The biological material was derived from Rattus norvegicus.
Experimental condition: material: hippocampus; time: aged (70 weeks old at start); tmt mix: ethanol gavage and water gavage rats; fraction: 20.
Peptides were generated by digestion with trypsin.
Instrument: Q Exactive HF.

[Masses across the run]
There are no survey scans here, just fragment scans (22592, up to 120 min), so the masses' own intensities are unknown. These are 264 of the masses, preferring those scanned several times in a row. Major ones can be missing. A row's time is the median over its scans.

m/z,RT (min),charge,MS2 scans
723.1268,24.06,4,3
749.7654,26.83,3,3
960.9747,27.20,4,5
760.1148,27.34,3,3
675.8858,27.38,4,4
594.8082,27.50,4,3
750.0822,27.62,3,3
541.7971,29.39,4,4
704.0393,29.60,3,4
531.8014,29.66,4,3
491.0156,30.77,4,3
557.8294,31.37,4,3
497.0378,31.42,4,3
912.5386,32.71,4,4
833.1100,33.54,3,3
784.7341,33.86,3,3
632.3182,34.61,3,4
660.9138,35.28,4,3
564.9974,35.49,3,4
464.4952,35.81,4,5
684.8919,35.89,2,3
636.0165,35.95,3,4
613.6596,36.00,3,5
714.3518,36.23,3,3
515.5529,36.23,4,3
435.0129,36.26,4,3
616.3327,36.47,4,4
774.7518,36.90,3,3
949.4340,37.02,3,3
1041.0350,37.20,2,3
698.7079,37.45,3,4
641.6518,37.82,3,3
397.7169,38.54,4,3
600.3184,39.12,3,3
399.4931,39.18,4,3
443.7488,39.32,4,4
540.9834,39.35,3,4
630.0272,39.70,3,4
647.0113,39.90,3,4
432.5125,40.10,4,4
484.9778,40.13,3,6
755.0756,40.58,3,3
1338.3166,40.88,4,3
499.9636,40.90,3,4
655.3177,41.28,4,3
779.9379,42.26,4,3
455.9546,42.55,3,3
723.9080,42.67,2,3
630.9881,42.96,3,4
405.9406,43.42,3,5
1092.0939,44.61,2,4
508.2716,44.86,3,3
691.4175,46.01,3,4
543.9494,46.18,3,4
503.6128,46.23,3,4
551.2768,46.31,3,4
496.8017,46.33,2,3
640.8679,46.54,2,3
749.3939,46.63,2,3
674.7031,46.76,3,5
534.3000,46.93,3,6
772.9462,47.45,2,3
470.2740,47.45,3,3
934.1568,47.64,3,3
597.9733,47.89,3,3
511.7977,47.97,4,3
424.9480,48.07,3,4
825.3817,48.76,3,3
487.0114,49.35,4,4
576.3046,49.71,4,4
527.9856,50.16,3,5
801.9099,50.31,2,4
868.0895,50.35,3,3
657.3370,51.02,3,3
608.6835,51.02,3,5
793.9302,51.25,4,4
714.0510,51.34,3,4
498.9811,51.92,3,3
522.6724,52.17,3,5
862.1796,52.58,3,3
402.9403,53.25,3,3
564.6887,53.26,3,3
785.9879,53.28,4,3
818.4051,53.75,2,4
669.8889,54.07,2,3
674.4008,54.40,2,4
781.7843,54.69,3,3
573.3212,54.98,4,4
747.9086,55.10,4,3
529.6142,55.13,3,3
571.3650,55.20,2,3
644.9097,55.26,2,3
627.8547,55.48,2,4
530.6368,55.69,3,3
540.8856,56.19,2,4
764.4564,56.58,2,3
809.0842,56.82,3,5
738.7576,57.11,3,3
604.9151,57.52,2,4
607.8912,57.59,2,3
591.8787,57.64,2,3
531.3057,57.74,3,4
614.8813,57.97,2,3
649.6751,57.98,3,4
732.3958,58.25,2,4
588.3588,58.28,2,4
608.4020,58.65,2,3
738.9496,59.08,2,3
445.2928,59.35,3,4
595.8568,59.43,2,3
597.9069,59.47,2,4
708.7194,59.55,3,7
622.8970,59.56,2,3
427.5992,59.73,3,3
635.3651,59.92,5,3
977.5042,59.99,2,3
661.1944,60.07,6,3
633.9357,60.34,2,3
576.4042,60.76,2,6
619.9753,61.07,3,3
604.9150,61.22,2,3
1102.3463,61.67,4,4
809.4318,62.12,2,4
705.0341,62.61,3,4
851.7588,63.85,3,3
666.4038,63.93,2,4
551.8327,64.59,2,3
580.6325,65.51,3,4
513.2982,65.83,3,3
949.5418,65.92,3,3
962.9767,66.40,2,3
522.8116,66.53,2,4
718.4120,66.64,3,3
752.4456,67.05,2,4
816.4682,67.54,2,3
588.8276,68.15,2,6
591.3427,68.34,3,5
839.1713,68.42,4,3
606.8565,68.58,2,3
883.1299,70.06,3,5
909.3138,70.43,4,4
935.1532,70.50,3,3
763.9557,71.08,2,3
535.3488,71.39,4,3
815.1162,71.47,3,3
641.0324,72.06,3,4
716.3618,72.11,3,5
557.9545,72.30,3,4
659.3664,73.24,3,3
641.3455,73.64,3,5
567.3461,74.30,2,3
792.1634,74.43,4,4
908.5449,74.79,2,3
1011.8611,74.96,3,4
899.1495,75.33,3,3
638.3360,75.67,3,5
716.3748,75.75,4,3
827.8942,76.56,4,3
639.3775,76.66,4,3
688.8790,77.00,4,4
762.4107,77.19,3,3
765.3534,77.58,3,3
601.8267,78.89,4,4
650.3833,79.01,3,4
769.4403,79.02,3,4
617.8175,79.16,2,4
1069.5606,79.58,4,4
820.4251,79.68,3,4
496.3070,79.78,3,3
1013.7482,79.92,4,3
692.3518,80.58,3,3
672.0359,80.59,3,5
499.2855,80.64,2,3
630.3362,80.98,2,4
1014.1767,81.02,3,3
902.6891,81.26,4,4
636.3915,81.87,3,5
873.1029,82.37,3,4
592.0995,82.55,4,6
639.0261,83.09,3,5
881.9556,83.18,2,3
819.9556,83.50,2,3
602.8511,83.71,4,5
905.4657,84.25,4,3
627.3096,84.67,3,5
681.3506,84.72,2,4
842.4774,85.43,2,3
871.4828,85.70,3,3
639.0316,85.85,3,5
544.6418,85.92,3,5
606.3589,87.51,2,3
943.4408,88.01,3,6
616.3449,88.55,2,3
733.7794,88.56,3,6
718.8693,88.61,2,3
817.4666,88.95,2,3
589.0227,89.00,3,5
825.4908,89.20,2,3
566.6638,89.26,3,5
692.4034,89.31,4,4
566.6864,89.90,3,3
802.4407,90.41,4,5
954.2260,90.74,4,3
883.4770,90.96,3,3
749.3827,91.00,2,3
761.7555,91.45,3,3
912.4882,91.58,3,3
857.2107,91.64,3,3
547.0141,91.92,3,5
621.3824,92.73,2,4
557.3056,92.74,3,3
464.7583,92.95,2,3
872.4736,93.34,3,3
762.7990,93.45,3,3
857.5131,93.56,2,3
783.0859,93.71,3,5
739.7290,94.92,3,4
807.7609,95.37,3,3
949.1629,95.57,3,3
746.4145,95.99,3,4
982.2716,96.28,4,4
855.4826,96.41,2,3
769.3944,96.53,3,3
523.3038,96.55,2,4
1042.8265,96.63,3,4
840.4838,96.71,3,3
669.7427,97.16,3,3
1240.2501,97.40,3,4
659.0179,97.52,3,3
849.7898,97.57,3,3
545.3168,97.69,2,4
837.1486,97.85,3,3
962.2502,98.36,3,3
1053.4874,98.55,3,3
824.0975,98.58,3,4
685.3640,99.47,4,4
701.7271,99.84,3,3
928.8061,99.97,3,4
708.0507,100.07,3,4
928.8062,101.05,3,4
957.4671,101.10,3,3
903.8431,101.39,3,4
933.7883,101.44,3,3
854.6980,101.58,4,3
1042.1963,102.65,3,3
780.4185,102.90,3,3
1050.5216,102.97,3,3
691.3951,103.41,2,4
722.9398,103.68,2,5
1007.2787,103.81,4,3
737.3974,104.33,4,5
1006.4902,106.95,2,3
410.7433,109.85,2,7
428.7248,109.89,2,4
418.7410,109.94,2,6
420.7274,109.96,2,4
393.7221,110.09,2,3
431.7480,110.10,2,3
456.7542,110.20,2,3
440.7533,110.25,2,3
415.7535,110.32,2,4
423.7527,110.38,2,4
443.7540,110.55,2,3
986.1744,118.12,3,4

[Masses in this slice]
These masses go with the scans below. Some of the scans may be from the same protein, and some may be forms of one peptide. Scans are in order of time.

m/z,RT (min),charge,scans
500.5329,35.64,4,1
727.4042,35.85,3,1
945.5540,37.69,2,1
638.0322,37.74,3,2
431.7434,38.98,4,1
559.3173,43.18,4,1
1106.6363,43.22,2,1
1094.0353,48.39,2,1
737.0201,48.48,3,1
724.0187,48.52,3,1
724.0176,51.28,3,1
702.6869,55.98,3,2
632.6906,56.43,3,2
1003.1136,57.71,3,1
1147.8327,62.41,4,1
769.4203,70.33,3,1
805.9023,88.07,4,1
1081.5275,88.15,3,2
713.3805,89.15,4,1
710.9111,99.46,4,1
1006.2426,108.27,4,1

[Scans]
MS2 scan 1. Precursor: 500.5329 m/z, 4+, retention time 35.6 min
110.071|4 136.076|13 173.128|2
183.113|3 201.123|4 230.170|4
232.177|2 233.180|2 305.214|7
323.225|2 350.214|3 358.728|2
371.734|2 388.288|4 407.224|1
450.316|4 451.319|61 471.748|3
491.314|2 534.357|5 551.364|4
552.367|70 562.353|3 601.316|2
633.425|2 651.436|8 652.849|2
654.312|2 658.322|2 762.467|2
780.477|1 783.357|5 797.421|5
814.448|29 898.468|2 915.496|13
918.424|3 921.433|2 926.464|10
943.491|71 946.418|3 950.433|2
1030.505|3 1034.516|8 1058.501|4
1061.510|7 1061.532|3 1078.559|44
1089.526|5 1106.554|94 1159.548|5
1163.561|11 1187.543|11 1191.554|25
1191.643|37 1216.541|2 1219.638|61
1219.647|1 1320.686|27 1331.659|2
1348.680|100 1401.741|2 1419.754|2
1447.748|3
Matched peaks:
ion	m/z
b8	1348.680
b6	1106.554
b5	943.491
y2	552.367
y1	451.319
b7	1219.638
a6	1078.559
a7	1191.643
b4	814.448
a8	1320.686
imm Y	136.076
a5	915.496
b5-17	926.464
y3	651.436
whole tag	305.214
b6-17	1089.526
y2-18	534.357
imm H	110.071
VT internal	201.123
b9	1447.748
VT-18 internal	183.113
b3(2+)	350.214
y3-18	633.425
VT-28 internal	173.128
b8-17	1331.659
y4-18	762.467
b7-18(2+)	601.316
y9-18	1419.754
y4	780.477
Interpretation: [TMTpro]-TRHDEYLEVTK[TMTpro]
Reliability: 99%

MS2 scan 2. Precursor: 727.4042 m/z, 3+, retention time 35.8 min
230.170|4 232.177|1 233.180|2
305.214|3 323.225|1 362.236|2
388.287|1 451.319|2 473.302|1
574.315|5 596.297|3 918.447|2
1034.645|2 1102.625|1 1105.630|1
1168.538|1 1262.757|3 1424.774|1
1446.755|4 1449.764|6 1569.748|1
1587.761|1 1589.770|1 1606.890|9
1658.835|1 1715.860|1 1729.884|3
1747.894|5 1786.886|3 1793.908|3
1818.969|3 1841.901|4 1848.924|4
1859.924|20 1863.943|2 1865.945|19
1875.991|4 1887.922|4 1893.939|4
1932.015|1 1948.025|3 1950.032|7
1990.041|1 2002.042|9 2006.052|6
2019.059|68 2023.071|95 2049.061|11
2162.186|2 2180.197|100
Matched peaks:
ion	m/z
prec	2180.197
y9	1606.890
b3	574.315
y11	1818.969
y5	1262.757
whole tag	305.214
b11	1729.884
b1	362.236
y1	451.319
b7	918.447
b9	1168.538
Interpretation: [TMTpro]-GPDSGAEVEK[TMTpro]EK[TMTpro] and a sodium ion in place of a proton (+21.982 Da), position not fixed by the fragments
Reliability: 40%

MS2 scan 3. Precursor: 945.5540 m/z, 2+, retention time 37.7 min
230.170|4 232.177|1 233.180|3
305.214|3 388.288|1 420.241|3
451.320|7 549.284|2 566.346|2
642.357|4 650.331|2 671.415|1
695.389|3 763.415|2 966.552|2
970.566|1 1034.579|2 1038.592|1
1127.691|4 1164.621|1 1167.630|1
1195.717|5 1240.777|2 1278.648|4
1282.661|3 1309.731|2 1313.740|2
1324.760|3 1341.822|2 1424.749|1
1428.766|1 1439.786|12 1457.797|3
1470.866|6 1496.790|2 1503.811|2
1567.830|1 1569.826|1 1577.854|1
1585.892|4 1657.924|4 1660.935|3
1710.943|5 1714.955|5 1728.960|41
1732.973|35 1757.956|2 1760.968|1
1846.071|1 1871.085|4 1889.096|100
Matched peaks:
ion	m/z
b7	1439.786
y1	451.320
y7	1470.866
b5	1195.717
y4	1127.691
b1	420.241
b6	1324.760
whole tag	305.214
y3	695.389
y2	566.346
b4	763.415
b3	650.331
y6	1341.822
b2	549.284
y5	1240.777
y6(2+)	671.415
Interpretation: [TMTpro]-DETLK[TMTpro]EDK[TMTpro]
Reliability: 99%

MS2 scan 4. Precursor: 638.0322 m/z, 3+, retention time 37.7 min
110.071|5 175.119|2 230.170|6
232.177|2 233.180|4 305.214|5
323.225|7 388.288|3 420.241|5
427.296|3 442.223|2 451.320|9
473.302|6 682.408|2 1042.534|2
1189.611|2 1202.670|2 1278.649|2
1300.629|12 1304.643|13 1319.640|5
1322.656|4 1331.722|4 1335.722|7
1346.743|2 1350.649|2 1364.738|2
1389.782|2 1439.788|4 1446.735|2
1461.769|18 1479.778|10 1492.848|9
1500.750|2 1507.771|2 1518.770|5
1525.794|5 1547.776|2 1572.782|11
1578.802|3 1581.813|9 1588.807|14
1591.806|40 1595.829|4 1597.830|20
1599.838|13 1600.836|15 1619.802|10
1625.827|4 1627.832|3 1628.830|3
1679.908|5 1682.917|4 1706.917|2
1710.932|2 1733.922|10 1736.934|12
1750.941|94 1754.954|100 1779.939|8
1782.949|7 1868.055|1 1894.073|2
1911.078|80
Matched peaks:
ion	m/z
b7	1461.769
y1	451.320
y7	1492.848
whole tag	305.214
b1	420.241
y6(2+)	682.408
b6	1346.743
Interpretation: [TMTpro]-DETLK[TMTpro]EDK[TMTpro], carrying a sodium ion in place of a proton (+21.982 Da) at an undetermined site
Reliability: 35%

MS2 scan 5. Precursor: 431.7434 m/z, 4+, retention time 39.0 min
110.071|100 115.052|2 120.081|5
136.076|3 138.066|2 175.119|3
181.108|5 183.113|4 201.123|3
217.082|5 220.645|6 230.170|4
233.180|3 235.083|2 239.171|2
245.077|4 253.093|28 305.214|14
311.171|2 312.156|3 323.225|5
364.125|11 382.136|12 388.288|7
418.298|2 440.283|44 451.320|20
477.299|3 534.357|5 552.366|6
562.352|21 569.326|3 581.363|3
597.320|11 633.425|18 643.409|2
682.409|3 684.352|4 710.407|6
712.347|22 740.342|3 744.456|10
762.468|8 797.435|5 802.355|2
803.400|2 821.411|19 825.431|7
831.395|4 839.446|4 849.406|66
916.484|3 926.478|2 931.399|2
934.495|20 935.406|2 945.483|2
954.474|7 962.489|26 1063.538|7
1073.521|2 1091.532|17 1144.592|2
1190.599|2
Matched peaks:
ion	m/z
imm H	110.071
b4	849.406
b5	962.489
y1	451.320
a5	934.495
a4	821.411
y3	633.425
b6	1091.532
whole tag	305.214
y4-18	744.456
y4	762.468
a6	1063.538
y2	534.357
DE-28 internal	217.082
b4-18	831.395
VT[Dehydrated] internal	183.113
DE internal	245.077
imm Y	136.076
EVT[Dehydrated] internal	312.156
b6-18	1073.521
b7	1190.599
Interpretation: [TMTpro]-HDEYLEVT[Dehydrated]K[TMTpro]
Reliability: 85%

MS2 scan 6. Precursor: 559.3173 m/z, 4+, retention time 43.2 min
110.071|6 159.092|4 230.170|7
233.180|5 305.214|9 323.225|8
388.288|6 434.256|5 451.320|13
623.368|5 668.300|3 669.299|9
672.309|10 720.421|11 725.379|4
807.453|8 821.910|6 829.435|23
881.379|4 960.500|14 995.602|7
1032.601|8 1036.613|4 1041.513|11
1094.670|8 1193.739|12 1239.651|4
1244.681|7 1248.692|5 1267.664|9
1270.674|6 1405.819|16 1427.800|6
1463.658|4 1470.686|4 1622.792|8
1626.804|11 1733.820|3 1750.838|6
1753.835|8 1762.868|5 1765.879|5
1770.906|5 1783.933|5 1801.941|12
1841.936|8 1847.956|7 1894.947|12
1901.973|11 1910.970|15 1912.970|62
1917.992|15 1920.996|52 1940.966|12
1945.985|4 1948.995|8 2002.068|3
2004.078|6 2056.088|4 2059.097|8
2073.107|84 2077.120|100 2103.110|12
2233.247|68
Matched peaks:
ion	m/z
y1	451.320
b5	1193.739
y4	720.421
y7	1041.513
whole tag	305.214
y5	807.453
b4	1094.670
b3	995.602
b7	1427.800
b11	1783.933
y3	623.368
b1	434.256
y9	1239.651
Interpretation: [TMTpro]-EK[TMTpro]EVVPDSPGDK[TMTpro] with a sodium ion in place of a proton (+21.982 Da); the site is not settled
Reliability: 40%

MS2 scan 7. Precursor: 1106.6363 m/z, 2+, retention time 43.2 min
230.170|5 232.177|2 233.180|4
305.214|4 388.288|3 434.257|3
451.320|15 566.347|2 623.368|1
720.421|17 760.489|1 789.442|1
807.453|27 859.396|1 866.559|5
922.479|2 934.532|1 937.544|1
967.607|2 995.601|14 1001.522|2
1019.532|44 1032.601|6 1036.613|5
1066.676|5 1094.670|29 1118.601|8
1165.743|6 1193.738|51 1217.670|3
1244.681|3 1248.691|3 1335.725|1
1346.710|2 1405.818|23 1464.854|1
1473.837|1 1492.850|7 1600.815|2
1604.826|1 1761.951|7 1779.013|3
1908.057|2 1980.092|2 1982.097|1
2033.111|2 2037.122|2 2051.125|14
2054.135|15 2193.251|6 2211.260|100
Matched peaks:
ion	m/z
b5	1193.738
y7	1019.532
b4	1094.670
y5	807.453
b7	1405.818
y4	720.421
y1	451.320
b3	995.601
y8	1118.601
b8	1492.850
b11	1761.951
a5	1165.743
b2	866.559
a4	1066.676
whole tag	305.214
y11	1779.013
b1	434.257
y9	1217.670
y7-18	1001.522
a3	967.607
y10	1346.710
y2	566.347
y6	922.479
y3	623.368
K[TMTpro]EVV internal	760.489
y5-18	789.442
a8	1464.854
Interpretation: [TMTpro]-EK[TMTpro]EVVPDSPGDK[TMTpro]
Reliability: 99%

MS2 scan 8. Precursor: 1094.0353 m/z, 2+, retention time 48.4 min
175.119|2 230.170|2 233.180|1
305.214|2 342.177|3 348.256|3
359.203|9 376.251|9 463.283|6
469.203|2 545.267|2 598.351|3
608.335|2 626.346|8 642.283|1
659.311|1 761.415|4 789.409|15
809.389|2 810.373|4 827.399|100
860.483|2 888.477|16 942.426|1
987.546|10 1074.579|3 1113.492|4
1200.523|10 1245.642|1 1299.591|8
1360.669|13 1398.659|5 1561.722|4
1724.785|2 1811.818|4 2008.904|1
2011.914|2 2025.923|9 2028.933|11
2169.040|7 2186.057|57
Matched peaks:
ion	m/z
y8	827.399
b5	888.477
b4	789.409
b10	1360.669
b6	987.546
y12	1200.523
b1	376.251
y3	359.203
y13	1299.591
b3	626.346
b2	463.283
y14	1398.659
y15	1561.722
y8-17	810.373
y11	1113.492
y17	1811.818
a4	761.415
y3-17	342.177
b7	1074.579
a3	598.351
a1	348.256
y1	175.119
whole tag	305.214
y5	545.267
a5	860.483
y16	1724.785
y8-18	809.389
b3-18	608.335
PANGE internal	469.203
y6	659.311
y9	942.426
b9	1245.642
y6-17	642.283
Interpretation: [TMTpro]-ASYYVVSGNDPANGEPSR
Reliability: 99%

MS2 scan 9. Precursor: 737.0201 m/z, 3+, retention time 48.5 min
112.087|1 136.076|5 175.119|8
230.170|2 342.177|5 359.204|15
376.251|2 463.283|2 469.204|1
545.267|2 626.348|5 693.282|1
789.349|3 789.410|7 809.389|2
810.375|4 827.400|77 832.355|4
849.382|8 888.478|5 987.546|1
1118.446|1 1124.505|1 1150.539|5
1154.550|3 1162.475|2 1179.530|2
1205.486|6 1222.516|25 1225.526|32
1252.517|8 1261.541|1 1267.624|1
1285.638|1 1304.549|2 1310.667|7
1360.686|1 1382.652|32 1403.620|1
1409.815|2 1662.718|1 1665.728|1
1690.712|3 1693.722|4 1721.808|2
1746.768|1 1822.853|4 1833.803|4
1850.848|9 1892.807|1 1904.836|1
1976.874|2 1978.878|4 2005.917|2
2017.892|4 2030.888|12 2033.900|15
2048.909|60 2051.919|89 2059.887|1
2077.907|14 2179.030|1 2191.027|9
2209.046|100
Relative to scan 8, the neutral mass is about 21.98 Da heavier. Shared peaks include scan 8's b3, b4, b5, b6, y1, y3, y5 and y8. Shifted by that mass: scan 8's b10 to 1382.652, y12 to 1222.516, y16 to 1746.768, y17 to 1833.803.
Matched peaks:
ion	m/z
prec	2209.046
y8	827.400
b10	1382.652
y12	1222.516
y3	359.204
b15	1850.848
y1	175.119
b4	789.410
y12-17	1205.486
imm Y	136.076
b3	626.348
y3-17	342.177
b5	888.478
a15	1822.853
y17	1833.803
y8-17	810.375
b17-17	2017.892
y13-17	1304.549
y8-18	809.389
b1	376.251
b2	463.283
b14	1721.808
y5	545.267
y16	1746.768
PANGE internal	469.204
b6	987.546
y14-17	1403.620
y11-17	1118.446
imm R-17	112.087
Interpretation: [TMTpro]-ASYYVVSGNDPANGEPSR with a sodium ion in place of a proton (+21.982 Da) (unlocalised)
Reliability: 90%

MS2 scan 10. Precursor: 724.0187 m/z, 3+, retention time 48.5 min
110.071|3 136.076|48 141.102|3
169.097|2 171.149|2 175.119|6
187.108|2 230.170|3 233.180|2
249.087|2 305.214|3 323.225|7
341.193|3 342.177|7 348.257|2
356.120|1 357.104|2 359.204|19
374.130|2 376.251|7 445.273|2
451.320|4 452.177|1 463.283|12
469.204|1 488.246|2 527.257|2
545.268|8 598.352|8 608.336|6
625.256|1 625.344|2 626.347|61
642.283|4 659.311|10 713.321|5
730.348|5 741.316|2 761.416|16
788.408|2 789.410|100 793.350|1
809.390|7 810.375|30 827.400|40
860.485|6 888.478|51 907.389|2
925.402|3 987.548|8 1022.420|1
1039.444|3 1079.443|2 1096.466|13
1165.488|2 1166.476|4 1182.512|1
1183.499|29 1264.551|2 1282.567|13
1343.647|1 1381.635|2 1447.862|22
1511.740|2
Compared with scan 8, this peptide measures about 17.02 Da lighter. The peaks in common include scan 8's b4, b5, b6, y1, y3, y5, y6 and y8. Moved by the same mass: scan 8's b10 to 1343.647, y11 to 1096.466, y12 to 1183.499, y13 to 1282.567, y14 to 1381.635.
Matched peaks:
ion	m/z
b4	789.410
b3	626.347
b5	888.478
imm Y	136.076
y8	827.400
y8-17	810.375
y12	1183.499
y3	359.204
a4	761.416
y13	1282.567
y11	1096.466
b2	463.283
y6	659.311
b6	987.548
y5	545.268
a3	598.352
b1	376.251
y8-18	809.390
y3-17	342.177
b3-18	608.336
y1	175.119
a5	860.485
y7	730.348
y7-17	713.321
y12-17	1166.476
y6-17	642.283
y10	1039.444
whole tag	305.214
y9-17	925.402
y3-18	341.193
PA-28 internal	141.102
SGN[Ammonia-loss]D internal	357.104
PA internal	169.097
a1	348.257
b2-18	445.273
y14	1381.635
y13-18	1264.551
y5-18	527.257
y12-18	1165.488
y11-17	1079.443
VS internal	187.108
b12	1511.740
y4	488.246
b10	1343.647
PANGE internal	469.204
y10-17	1022.420
Interpretation: [TMTpro]-ASYYVVSGN[Ammonia-loss]DPANGEPSR
Reliability: 55%

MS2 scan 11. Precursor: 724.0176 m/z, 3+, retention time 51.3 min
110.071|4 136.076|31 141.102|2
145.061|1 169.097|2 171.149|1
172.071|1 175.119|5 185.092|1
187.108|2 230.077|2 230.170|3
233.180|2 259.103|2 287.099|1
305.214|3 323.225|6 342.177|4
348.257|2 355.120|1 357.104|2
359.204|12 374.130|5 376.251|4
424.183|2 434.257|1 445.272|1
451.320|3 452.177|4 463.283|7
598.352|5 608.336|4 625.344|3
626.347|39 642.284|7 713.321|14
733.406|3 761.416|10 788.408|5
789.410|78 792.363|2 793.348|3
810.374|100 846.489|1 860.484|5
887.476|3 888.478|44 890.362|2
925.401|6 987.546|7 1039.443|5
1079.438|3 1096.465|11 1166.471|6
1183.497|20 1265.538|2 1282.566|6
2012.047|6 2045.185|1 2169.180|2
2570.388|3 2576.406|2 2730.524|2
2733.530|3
Relative to scan 8, this peptide measures about 17.03 Da lighter. The peaks in common include that scan's b1, b2, b3, b4, b5, b6, y1 and y3. Shifted by that mass: scan 8's y6 to 642.284, y8 to 810.374, y9 to 925.401, y11 to 1096.465, y12 to 1183.497.
Matched peaks:
ion	m/z
y8	810.374
b4	789.410
b5	888.478
b3	626.347
imm Y	136.076
y12	1183.497
y7	713.321
y3	359.204
y11	1096.465
a4	761.416
b6	987.546
y6	642.284
b2	463.283
y9	925.401
y12-17	1166.471
y13	1282.566
a5	860.484
y10	1039.443
y1	175.119
SGND internal	374.130
a3	598.352
b1	376.251
y3-17	342.177
b3-18	608.336
PAN[Ammonia-loss]GE internal	452.177
y8-17	793.348
whole tag	305.214
y11-17	1079.438
y13-17	1265.538
a1	348.257
SGN internal	259.103
VS internal	187.108
y8-18	792.363
PA-28 internal	141.102
ND internal	230.077
PA internal	169.097
SG internal	145.061
PS internal	185.092
GND internal	287.099
b2-18	445.272
GN internal	172.071
Interpretation: [TMTpro]-ASYYVVSGNDPAN[Ammonia-loss]GEPSR
Reliability: 70%

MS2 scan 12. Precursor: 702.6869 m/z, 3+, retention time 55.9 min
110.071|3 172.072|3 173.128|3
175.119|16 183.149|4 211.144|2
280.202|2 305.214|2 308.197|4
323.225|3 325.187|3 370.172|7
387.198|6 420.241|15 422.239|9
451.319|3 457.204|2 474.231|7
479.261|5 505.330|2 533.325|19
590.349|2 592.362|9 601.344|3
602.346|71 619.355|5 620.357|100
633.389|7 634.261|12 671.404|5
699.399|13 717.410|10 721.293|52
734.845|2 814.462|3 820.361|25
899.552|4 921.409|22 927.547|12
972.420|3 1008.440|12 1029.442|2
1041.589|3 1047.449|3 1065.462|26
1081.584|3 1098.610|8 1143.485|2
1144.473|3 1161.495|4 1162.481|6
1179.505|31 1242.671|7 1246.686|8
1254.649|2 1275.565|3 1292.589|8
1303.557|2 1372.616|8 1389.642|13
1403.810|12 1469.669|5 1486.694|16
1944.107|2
Matched peaks:
ion	m/z
b3	620.357
b3-18	602.346
y6	721.293
y11	1179.505
y10	1065.462
y7	820.361
y8	921.409
b2	533.325
y1	175.119
y14	1486.694
b1	420.241
b4-18	699.399
y13	1389.642
y9	1008.440
b6	927.547
y5	634.261
b4	717.410
a3	592.362
PPLN internal	422.239
b8	1098.610
y12	1292.589
y13-17	1372.616
y3-17	370.172
y4	474.231
y11-17	1162.481
y3	387.198
y14-17	1469.669
PPLNG internal	479.261
a6	899.552
PPL internal	308.197
PL-28 internal	183.149
y11-18	1161.495
y10-18	1047.449
b5	814.462
y12-17	1275.565
b7	1041.589
b8-17	1081.584
PLN internal	325.187
NG internal	172.072
whole tag	305.214
y4-17	457.204
a2	505.330
y14-18(2+)	734.845
PL internal	211.144
Interpretation: [TMTpro]-DLSPPLNGSTVSC[Carbamidomethyl]SPDR
Reliability: 99%

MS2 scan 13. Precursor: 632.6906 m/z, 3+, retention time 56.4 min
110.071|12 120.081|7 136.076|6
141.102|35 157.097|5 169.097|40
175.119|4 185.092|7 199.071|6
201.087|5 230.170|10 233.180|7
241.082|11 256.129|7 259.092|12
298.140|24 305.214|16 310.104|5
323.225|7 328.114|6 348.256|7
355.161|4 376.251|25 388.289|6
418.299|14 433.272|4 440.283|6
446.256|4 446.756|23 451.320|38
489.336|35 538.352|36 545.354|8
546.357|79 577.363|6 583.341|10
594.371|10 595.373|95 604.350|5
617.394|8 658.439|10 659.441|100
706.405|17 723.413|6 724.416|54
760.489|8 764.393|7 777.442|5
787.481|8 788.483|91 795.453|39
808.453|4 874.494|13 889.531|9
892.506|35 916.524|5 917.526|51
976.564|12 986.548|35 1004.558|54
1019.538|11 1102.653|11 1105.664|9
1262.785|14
Matched peaks:
ion	m/z
b4	659.441
y3	595.373
b5	788.483
b3	546.357
y4	724.416
b7	1004.558
b6	917.526
PA internal	169.097
y5	795.453
y1	451.320
y2	538.352
y6	892.506
PA-28 internal	141.102
b2	489.336
b7-18	986.548
b1	376.251
PAE internal	298.140
y6(2+)	446.756
y4-18	706.405
whole tag	305.214
y6-18	874.494
EE internal	259.092
a7	976.564
EE-18 internal	241.082
a6	889.531
a5	760.489
a1	348.256
SPA internal	256.129
SP internal	185.092
y3-18	577.363
SP-28 internal	157.097
AE internal	201.087
y5-18	777.442
PAEG internal	355.161
Interpretation: [TMTpro]-ALGLEESPAEGSK[TMTpro]
Reliability: 99%

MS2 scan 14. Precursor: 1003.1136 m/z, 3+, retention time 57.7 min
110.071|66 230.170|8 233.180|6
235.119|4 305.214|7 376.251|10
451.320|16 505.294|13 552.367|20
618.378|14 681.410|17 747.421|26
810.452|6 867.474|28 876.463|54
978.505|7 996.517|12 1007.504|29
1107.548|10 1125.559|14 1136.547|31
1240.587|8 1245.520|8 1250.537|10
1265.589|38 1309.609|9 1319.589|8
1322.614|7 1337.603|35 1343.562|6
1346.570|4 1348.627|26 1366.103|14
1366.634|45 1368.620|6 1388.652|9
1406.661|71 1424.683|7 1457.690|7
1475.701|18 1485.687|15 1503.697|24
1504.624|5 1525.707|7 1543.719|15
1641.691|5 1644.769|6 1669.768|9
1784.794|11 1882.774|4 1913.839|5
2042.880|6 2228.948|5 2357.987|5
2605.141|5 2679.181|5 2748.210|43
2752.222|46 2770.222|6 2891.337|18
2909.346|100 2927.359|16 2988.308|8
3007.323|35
Matched peaks:
ion	m/z
y10-98	1406.661
imm H	110.071
b5	876.463
b9	1366.634
b8	1265.589
prec	3007.323
b7	1136.547
b6	1007.504
y5	867.474
b9-18	1348.627
b4	747.421
b10	1503.697
y2	552.367
a10	1475.701
y3	681.410
y1	451.320
b10-18	1485.687
y11-98	1543.719
y7	1125.559
b3	618.378
b2	505.294
y6	996.517
b13-98	1784.794
b1	376.251
y7-18	1107.548
b12-98	1669.768
y9-98	1309.609
y8	1240.587
whole tag	305.214
y6-18	978.505
b15-98	2042.880
y12-98	1644.769
y4	810.452
b14-98	1913.839
b18-98	2357.987
y10	1504.624
b17-98	2228.948
y11	1641.691
b13	1882.774
HP internal	235.119
Interpretation: [TMTpro]-AELEEMEETHPS[Phospho]DEEGEETK[TMTpro]
Reliability: 99%

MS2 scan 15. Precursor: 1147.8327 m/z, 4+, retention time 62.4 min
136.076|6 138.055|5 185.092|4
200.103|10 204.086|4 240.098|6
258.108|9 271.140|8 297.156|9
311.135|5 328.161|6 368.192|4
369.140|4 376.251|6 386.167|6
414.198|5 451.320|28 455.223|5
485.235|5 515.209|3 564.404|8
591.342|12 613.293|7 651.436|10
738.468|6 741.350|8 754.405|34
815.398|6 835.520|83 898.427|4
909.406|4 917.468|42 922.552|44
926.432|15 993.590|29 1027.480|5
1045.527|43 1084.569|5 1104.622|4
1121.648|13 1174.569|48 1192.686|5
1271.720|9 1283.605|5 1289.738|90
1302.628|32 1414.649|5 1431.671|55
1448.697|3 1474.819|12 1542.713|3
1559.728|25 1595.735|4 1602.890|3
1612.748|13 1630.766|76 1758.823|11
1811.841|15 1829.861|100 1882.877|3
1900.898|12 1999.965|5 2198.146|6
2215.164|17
Matched peaks:
ion	m/z
b13	1829.861
y10	1289.738
y5	835.520
b11	1630.766
b9	1431.671
b7	1174.569
y6	922.552
b6	1045.527
b5	917.468
b4	754.405
b8	1302.628
y7	993.590
y1	451.320
b10	1559.728
y19	2215.164
b13-18	1811.841
b11-18	1612.748
y8	1121.648
y12	1474.819
b3	591.342
b14	1900.898
b12	1758.823
QA internal	200.103
y3	651.436
QE internal	258.108
y10-18	1271.720
QPA internal	297.156
y2	564.404
AQA internal	271.140
PSTQAQ internal	613.293
QE-18 internal	240.098
b1	376.251
y19-17	2198.146
imm Y	136.076
QEQ internal	386.167
y4	738.468
QAQ internal	328.161
PAQAS internal	455.223
b9-17	1414.649
PSTQA internal	485.235
b15	1999.965
y9	1192.686
PSTQ internal	414.198
y8-17	1104.622
PAQA internal	368.192
PS internal	185.092
y13	1602.890
b14-18	1882.877
b10-17	1542.713
QEQE internal	515.209
Interpretation: [TMTpro]-ASQYYQEQEQAQAAVATTTPSTQAQQGQPAQASPSSIK[TMTpro]
Reliability: 99%

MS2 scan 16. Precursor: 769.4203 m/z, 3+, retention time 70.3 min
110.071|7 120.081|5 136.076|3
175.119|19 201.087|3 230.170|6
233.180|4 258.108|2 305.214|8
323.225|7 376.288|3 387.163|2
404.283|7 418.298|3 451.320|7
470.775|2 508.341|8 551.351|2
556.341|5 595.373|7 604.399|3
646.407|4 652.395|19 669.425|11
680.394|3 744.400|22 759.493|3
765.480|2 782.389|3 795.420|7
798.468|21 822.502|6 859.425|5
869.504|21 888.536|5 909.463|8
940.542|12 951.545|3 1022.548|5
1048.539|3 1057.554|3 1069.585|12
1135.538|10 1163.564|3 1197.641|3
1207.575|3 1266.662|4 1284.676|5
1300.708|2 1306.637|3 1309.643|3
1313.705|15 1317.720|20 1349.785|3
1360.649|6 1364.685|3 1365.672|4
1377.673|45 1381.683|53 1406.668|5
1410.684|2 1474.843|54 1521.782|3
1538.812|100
Matched peaks:
ion	m/z
b6	869.504
b5	798.468
y4	652.395
b8	1069.585
b7	940.542
b4	669.425
y2	508.341
whole tag	305.214
y1	451.320
y3	595.373
y6	822.502
b10	1284.676
b3	556.341
b10-18	1266.662
b9	1197.641
y7	951.545
y5	765.480
AEG internal	258.108
Interpretation: [TMTpro]-PPGLEAAEQSAEGLGSGK[TMTpro]
Reliability: 99%

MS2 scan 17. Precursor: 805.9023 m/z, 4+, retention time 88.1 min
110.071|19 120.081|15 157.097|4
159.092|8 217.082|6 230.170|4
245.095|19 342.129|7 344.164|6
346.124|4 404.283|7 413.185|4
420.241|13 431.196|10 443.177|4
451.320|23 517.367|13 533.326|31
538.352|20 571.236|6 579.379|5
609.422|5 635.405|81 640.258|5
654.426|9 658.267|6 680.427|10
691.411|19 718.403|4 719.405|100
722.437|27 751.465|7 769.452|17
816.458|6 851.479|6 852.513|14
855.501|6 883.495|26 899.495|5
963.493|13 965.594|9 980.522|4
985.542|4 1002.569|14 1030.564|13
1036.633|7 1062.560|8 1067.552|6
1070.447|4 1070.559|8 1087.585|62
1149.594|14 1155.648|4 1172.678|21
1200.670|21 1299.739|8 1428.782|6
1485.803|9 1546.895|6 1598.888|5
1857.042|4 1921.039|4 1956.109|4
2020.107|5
Matched peaks:
ion	m/z
b3	719.405
y3	635.405
b2	533.326
y4	722.437
y1	451.320
y2	538.352
PM[Oxidation] internal	245.095
a3	691.411
imm F	120.081
b7	1149.594
b5	963.493
b1	420.241
PM[Oxidation]VS internal	431.196
b6	1062.560
imm W	159.092
PED internal	342.129
DT internal	217.082
b4	816.458
y5	851.479
PM[Oxidation]V internal	344.164
y7	1067.552
PEDTQ internal	571.236
PEDTQS internal	658.267
b5-64	899.495
PEDT internal	443.177
y6	980.522
EDT internal	346.124
Interpretation: [TMTpro]-DLWPM[Oxidation]VSPEDTQSLSFSEESPSK[TMTpro]
Reliability: 99%

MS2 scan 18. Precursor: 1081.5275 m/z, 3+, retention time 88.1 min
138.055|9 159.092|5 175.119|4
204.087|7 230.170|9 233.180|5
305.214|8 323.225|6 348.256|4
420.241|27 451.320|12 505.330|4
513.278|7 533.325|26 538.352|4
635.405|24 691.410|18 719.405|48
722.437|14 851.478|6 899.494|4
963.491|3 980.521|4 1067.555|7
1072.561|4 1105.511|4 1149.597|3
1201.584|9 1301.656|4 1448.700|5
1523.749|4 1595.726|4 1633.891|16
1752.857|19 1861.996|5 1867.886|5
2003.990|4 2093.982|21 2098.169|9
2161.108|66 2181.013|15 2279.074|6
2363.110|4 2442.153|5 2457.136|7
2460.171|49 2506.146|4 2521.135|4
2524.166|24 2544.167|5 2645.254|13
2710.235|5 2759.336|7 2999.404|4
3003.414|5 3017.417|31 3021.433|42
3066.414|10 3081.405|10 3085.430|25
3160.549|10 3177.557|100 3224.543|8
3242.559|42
Matched peaks: nothing assigned
Interpretation: unassigned

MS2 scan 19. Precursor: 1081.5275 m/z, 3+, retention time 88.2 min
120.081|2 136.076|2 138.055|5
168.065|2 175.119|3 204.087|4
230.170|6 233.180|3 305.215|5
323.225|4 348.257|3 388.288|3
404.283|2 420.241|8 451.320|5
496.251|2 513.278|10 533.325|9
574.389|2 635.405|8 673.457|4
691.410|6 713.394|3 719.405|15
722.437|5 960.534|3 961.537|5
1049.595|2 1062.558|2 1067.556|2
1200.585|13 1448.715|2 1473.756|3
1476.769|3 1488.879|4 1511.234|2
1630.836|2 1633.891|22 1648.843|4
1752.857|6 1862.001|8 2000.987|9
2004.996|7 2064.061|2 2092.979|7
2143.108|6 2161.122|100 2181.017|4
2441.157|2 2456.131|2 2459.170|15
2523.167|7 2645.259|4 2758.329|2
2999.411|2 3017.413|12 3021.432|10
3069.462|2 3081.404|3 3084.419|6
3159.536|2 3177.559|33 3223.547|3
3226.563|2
Matched peaks:
ion	m/z
b3	719.405
b2	533.325
b1	420.241
y3	635.405
a3	691.410
y1	451.320
whole tag	305.215
y4	722.437
y17	2181.017
y7	1067.556
imm F	120.081
b6	1062.558
Interpretation: [TMTpro]-DLWPM[Oxidation]VSPEDTQSLSFSEESPSK[TMTpro] and a sodium ion in place of a proton (+21.982 Da), position not fixed by the fragments
Reliability: 35%

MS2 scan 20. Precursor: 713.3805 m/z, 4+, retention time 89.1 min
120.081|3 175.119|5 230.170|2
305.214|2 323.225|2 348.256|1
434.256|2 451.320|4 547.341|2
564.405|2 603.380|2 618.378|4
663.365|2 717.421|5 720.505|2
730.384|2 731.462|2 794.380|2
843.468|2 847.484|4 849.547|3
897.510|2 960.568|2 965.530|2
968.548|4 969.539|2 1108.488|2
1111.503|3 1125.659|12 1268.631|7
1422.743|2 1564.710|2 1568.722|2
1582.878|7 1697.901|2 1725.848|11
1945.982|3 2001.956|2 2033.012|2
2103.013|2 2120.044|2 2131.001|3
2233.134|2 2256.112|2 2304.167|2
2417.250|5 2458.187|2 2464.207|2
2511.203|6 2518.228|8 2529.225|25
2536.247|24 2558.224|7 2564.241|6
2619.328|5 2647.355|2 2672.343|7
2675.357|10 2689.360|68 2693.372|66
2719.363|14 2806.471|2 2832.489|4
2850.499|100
Matched peaks:
ion	m/z
prec	2850.499
y6	1125.659
b13	1725.848
b9	1268.631
y10	1582.878
y1	175.119
y18	2417.250
b3	618.378
y13	1945.982
y4	849.547
imm F	120.081
b16	2131.001
b15	2001.956
y17	2304.167
b1	434.256
b2	547.341
y15	2120.044
y3	720.505
y16	2233.134
y11	1697.901
b4	731.462
whole tag	305.214
y15-17	2103.013
y14	2033.012
Interpretation: [TMTpro]-ELALSSPEDLTQDFEELK[TMTpro]R with a sodium ion in place of a proton (+21.982 Da) (unlocalised)
Reliability: 90%

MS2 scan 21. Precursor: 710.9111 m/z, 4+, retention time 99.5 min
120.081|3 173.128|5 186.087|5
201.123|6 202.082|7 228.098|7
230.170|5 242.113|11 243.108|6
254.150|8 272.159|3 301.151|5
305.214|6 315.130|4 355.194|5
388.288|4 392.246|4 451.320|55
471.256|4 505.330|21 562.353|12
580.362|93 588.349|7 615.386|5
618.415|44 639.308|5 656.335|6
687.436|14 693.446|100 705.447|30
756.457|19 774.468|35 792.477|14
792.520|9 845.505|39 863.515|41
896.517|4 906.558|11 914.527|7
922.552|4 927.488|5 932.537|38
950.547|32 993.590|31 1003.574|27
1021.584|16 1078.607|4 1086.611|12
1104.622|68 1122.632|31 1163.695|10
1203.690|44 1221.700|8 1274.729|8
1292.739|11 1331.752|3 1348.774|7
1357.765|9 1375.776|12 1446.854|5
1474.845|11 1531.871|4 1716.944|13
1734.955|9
Matched peaks:
ion	m/z
y3	693.446
y2	580.362
b9-18	1104.622
y1	451.320
b10-18	1203.690
b3	618.415
b6	863.515
b6-18	845.505
b7-18	932.537
b5-18	774.468
b7	950.547
b9	1122.632
y6	993.590
b4	705.447
b8-18	1003.574
b2	505.330
b8	1021.584
b4-18	687.436
b5	792.477
b16-18	1716.944
y2-18	562.353
b12-18	1375.776
b11	1292.739
y5	906.558
b13-18	1474.845
y8	1163.695
b16	1734.955
y4	792.520
b10	1221.700
ATV-18 internal	254.150
b11-18	1274.729
y10	1348.774
SN internal	202.082
whole tag	305.214
GQG internal	243.108
LS internal	201.123
SNV internal	301.151
LS-28 internal	173.128
GQ internal	186.087
b14-18	1531.871
b1	392.246
a7	922.552
y10-17	1331.752
ATV internal	272.159
Interpretation: [TMTpro]-SLLSSASATVATVGQGISNVIEK[TMTpro]
Reliability: 99%

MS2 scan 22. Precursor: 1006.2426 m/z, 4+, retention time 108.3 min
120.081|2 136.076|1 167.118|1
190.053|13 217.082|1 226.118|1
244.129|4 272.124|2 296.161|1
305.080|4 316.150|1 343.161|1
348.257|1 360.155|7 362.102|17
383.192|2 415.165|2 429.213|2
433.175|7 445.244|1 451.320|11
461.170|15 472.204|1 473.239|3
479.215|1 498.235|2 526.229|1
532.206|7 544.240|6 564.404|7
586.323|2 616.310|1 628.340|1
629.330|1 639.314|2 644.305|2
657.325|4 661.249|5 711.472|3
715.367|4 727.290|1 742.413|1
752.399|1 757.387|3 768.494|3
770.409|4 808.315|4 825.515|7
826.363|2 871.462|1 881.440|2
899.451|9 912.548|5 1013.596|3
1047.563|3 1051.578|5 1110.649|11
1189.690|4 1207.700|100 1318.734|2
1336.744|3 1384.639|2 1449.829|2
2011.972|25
Matched peaks:
ion	m/z
y9	1207.700
b3	362.102
b4	461.170
b1	190.053
y8	1110.649
y1	451.320
PFD internal	360.155
y2	564.404
b5	532.206
y5	825.515
a4	433.175
PSPFD internal	544.240
b6	661.249
y6	912.548
PSPFDL internal	657.325
b2	305.080
PFDLLE internal	715.367
b7	808.315
y9-18	1189.690
PFDL internal	473.239
y10	1336.744
y4	768.494
y7	1013.596
y3	711.472
y10-18	1318.734
PFDLL internal	586.323
DGV internal	272.124
imm F	120.081
PPTS internal	383.192
PSPF internal	429.213
y11	1449.829
PPT internal	296.161
VSE internal	316.150
imm Y	136.076
DGVA internal	343.161
SEYV internal	479.215
SE internal	217.082
Interpretation: [Acetyl]-M[Oxidation]DGVAEFSEYVSETVDVPSPFDLLEPPTSGGFLK[TMTpro]
Reliability: 99%

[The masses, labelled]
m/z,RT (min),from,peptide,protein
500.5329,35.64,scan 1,[TMTpro]-TRHDEYLEVTK[TMTpro],Map1a
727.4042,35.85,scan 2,[TMTpro]-GPDSGAEVEK[TMTpro]EK[TMTpro] with a sodium ion in place of a proton (+21.982 Da); the site is not settled (only a guess),"Map1a, if the peptide is right"
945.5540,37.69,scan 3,[TMTpro]-DETLK[TMTpro]EDK[TMTpro],Map1a
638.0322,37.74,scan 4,[TMTpro]-DETLK[TMTpro]EDK[TMTpro] with a sodium ion in place of a proton (+21.982 Da) (unlocalised) (only a guess),"Map1a, if the peptide is right"
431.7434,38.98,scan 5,[TMTpro]-HDEYLEVT[Dehydrated]K[TMTpro],Map1a
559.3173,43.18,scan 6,"[TMTpro]-EK[TMTpro]EVVPDSPGDK[TMTpro] plus a sodium ion in place of a proton (+21.982 Da), site not determined (only a guess)","Map1a, if the peptide is right"
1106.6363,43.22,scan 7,[TMTpro]-EK[TMTpro]EVVPDSPGDK[TMTpro],Map1a
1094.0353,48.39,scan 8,[TMTpro]-ASYYVVSGNDPANGEPSR,Map1a
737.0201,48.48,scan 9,[TMTpro]-ASYYVVSGNDPANGEPSR with a sodium ion in place of a proton (+21.982 Da); the site is not settled,Map1a
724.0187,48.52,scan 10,[TMTpro]-ASYYVVSGN[Ammonia-loss]DPANGEPSR (uncertain),"Map1a, if the peptide is right"
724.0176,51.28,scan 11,[TMTpro]-ASYYVVSGNDPAN[Ammonia-loss]GEPSR (uncertain),"Map1a, if the peptide is right"
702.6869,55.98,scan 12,[TMTpro]-DLSPPLNGSTVSC[Carbamidomethyl]SPDR,Map1a
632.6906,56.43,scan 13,[TMTpro]-ALGLEESPAEGSK[TMTpro],Map1a
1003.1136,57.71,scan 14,[TMTpro]-AELEEMEETHPS[Phospho]DEEGEETK[TMTpro],Map1a
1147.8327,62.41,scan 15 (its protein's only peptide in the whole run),[TMTpro]-ASQYYQEQEQAQAAVATTTPSTQAQQGQPAQASPSSIK[TMTpro],Ubiquitin carboxyl-terminal hydrolase (A6KES5) (rests on one peptide)
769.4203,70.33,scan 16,[TMTpro]-PPGLEAAEQSAEGLGSGK[TMTpro],Map1a
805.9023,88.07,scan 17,[TMTpro]-DLWPM[Oxidation]VSPEDTQSLSFSEESPSK[TMTpro],Map1a
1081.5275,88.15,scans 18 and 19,"[TMTpro]-DLWPM[Oxidation]VSPEDTQSLSFSEESPSK[TMTpro] plus a sodium ion in place of a proton (+21.982 Da), site not determined (only a guess)","Map1a, if the peptide is right"
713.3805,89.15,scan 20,[TMTpro]-ELALSSPEDLTQDFEELK[TMTpro]R with a sodium ion in place of a proton (+21.982 Da) (unlocalised),Map1a
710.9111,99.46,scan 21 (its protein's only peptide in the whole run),[TMTpro]-SLLSSASATVATVGQGISNVIEK[TMTpro],Fam114a2 (rests on one peptide)
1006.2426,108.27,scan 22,[Acetyl]-M[Oxidation]DGVAEFSEYVSETVDVPSPFDLLEPPTSGGFLK[TMTpro],Map1a

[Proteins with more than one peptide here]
- Scans 1, 3, 5, 7, 8, 9, 12, 13, 14, 16, 17, 20 and 22: 12 peptides of Microtubule-associated protein 1A (Map1a, P34926). These scans cover residues 1-34, 522-540, 591-602, 655-674, 1172-1194, 1536-1543, 1588-1600, 2041-2057, 2181-2191, 2245-2262 and 2688-2705 of its 2774 residues. Scans 2, 4, 6, 10, 11 and 19 may belong here too.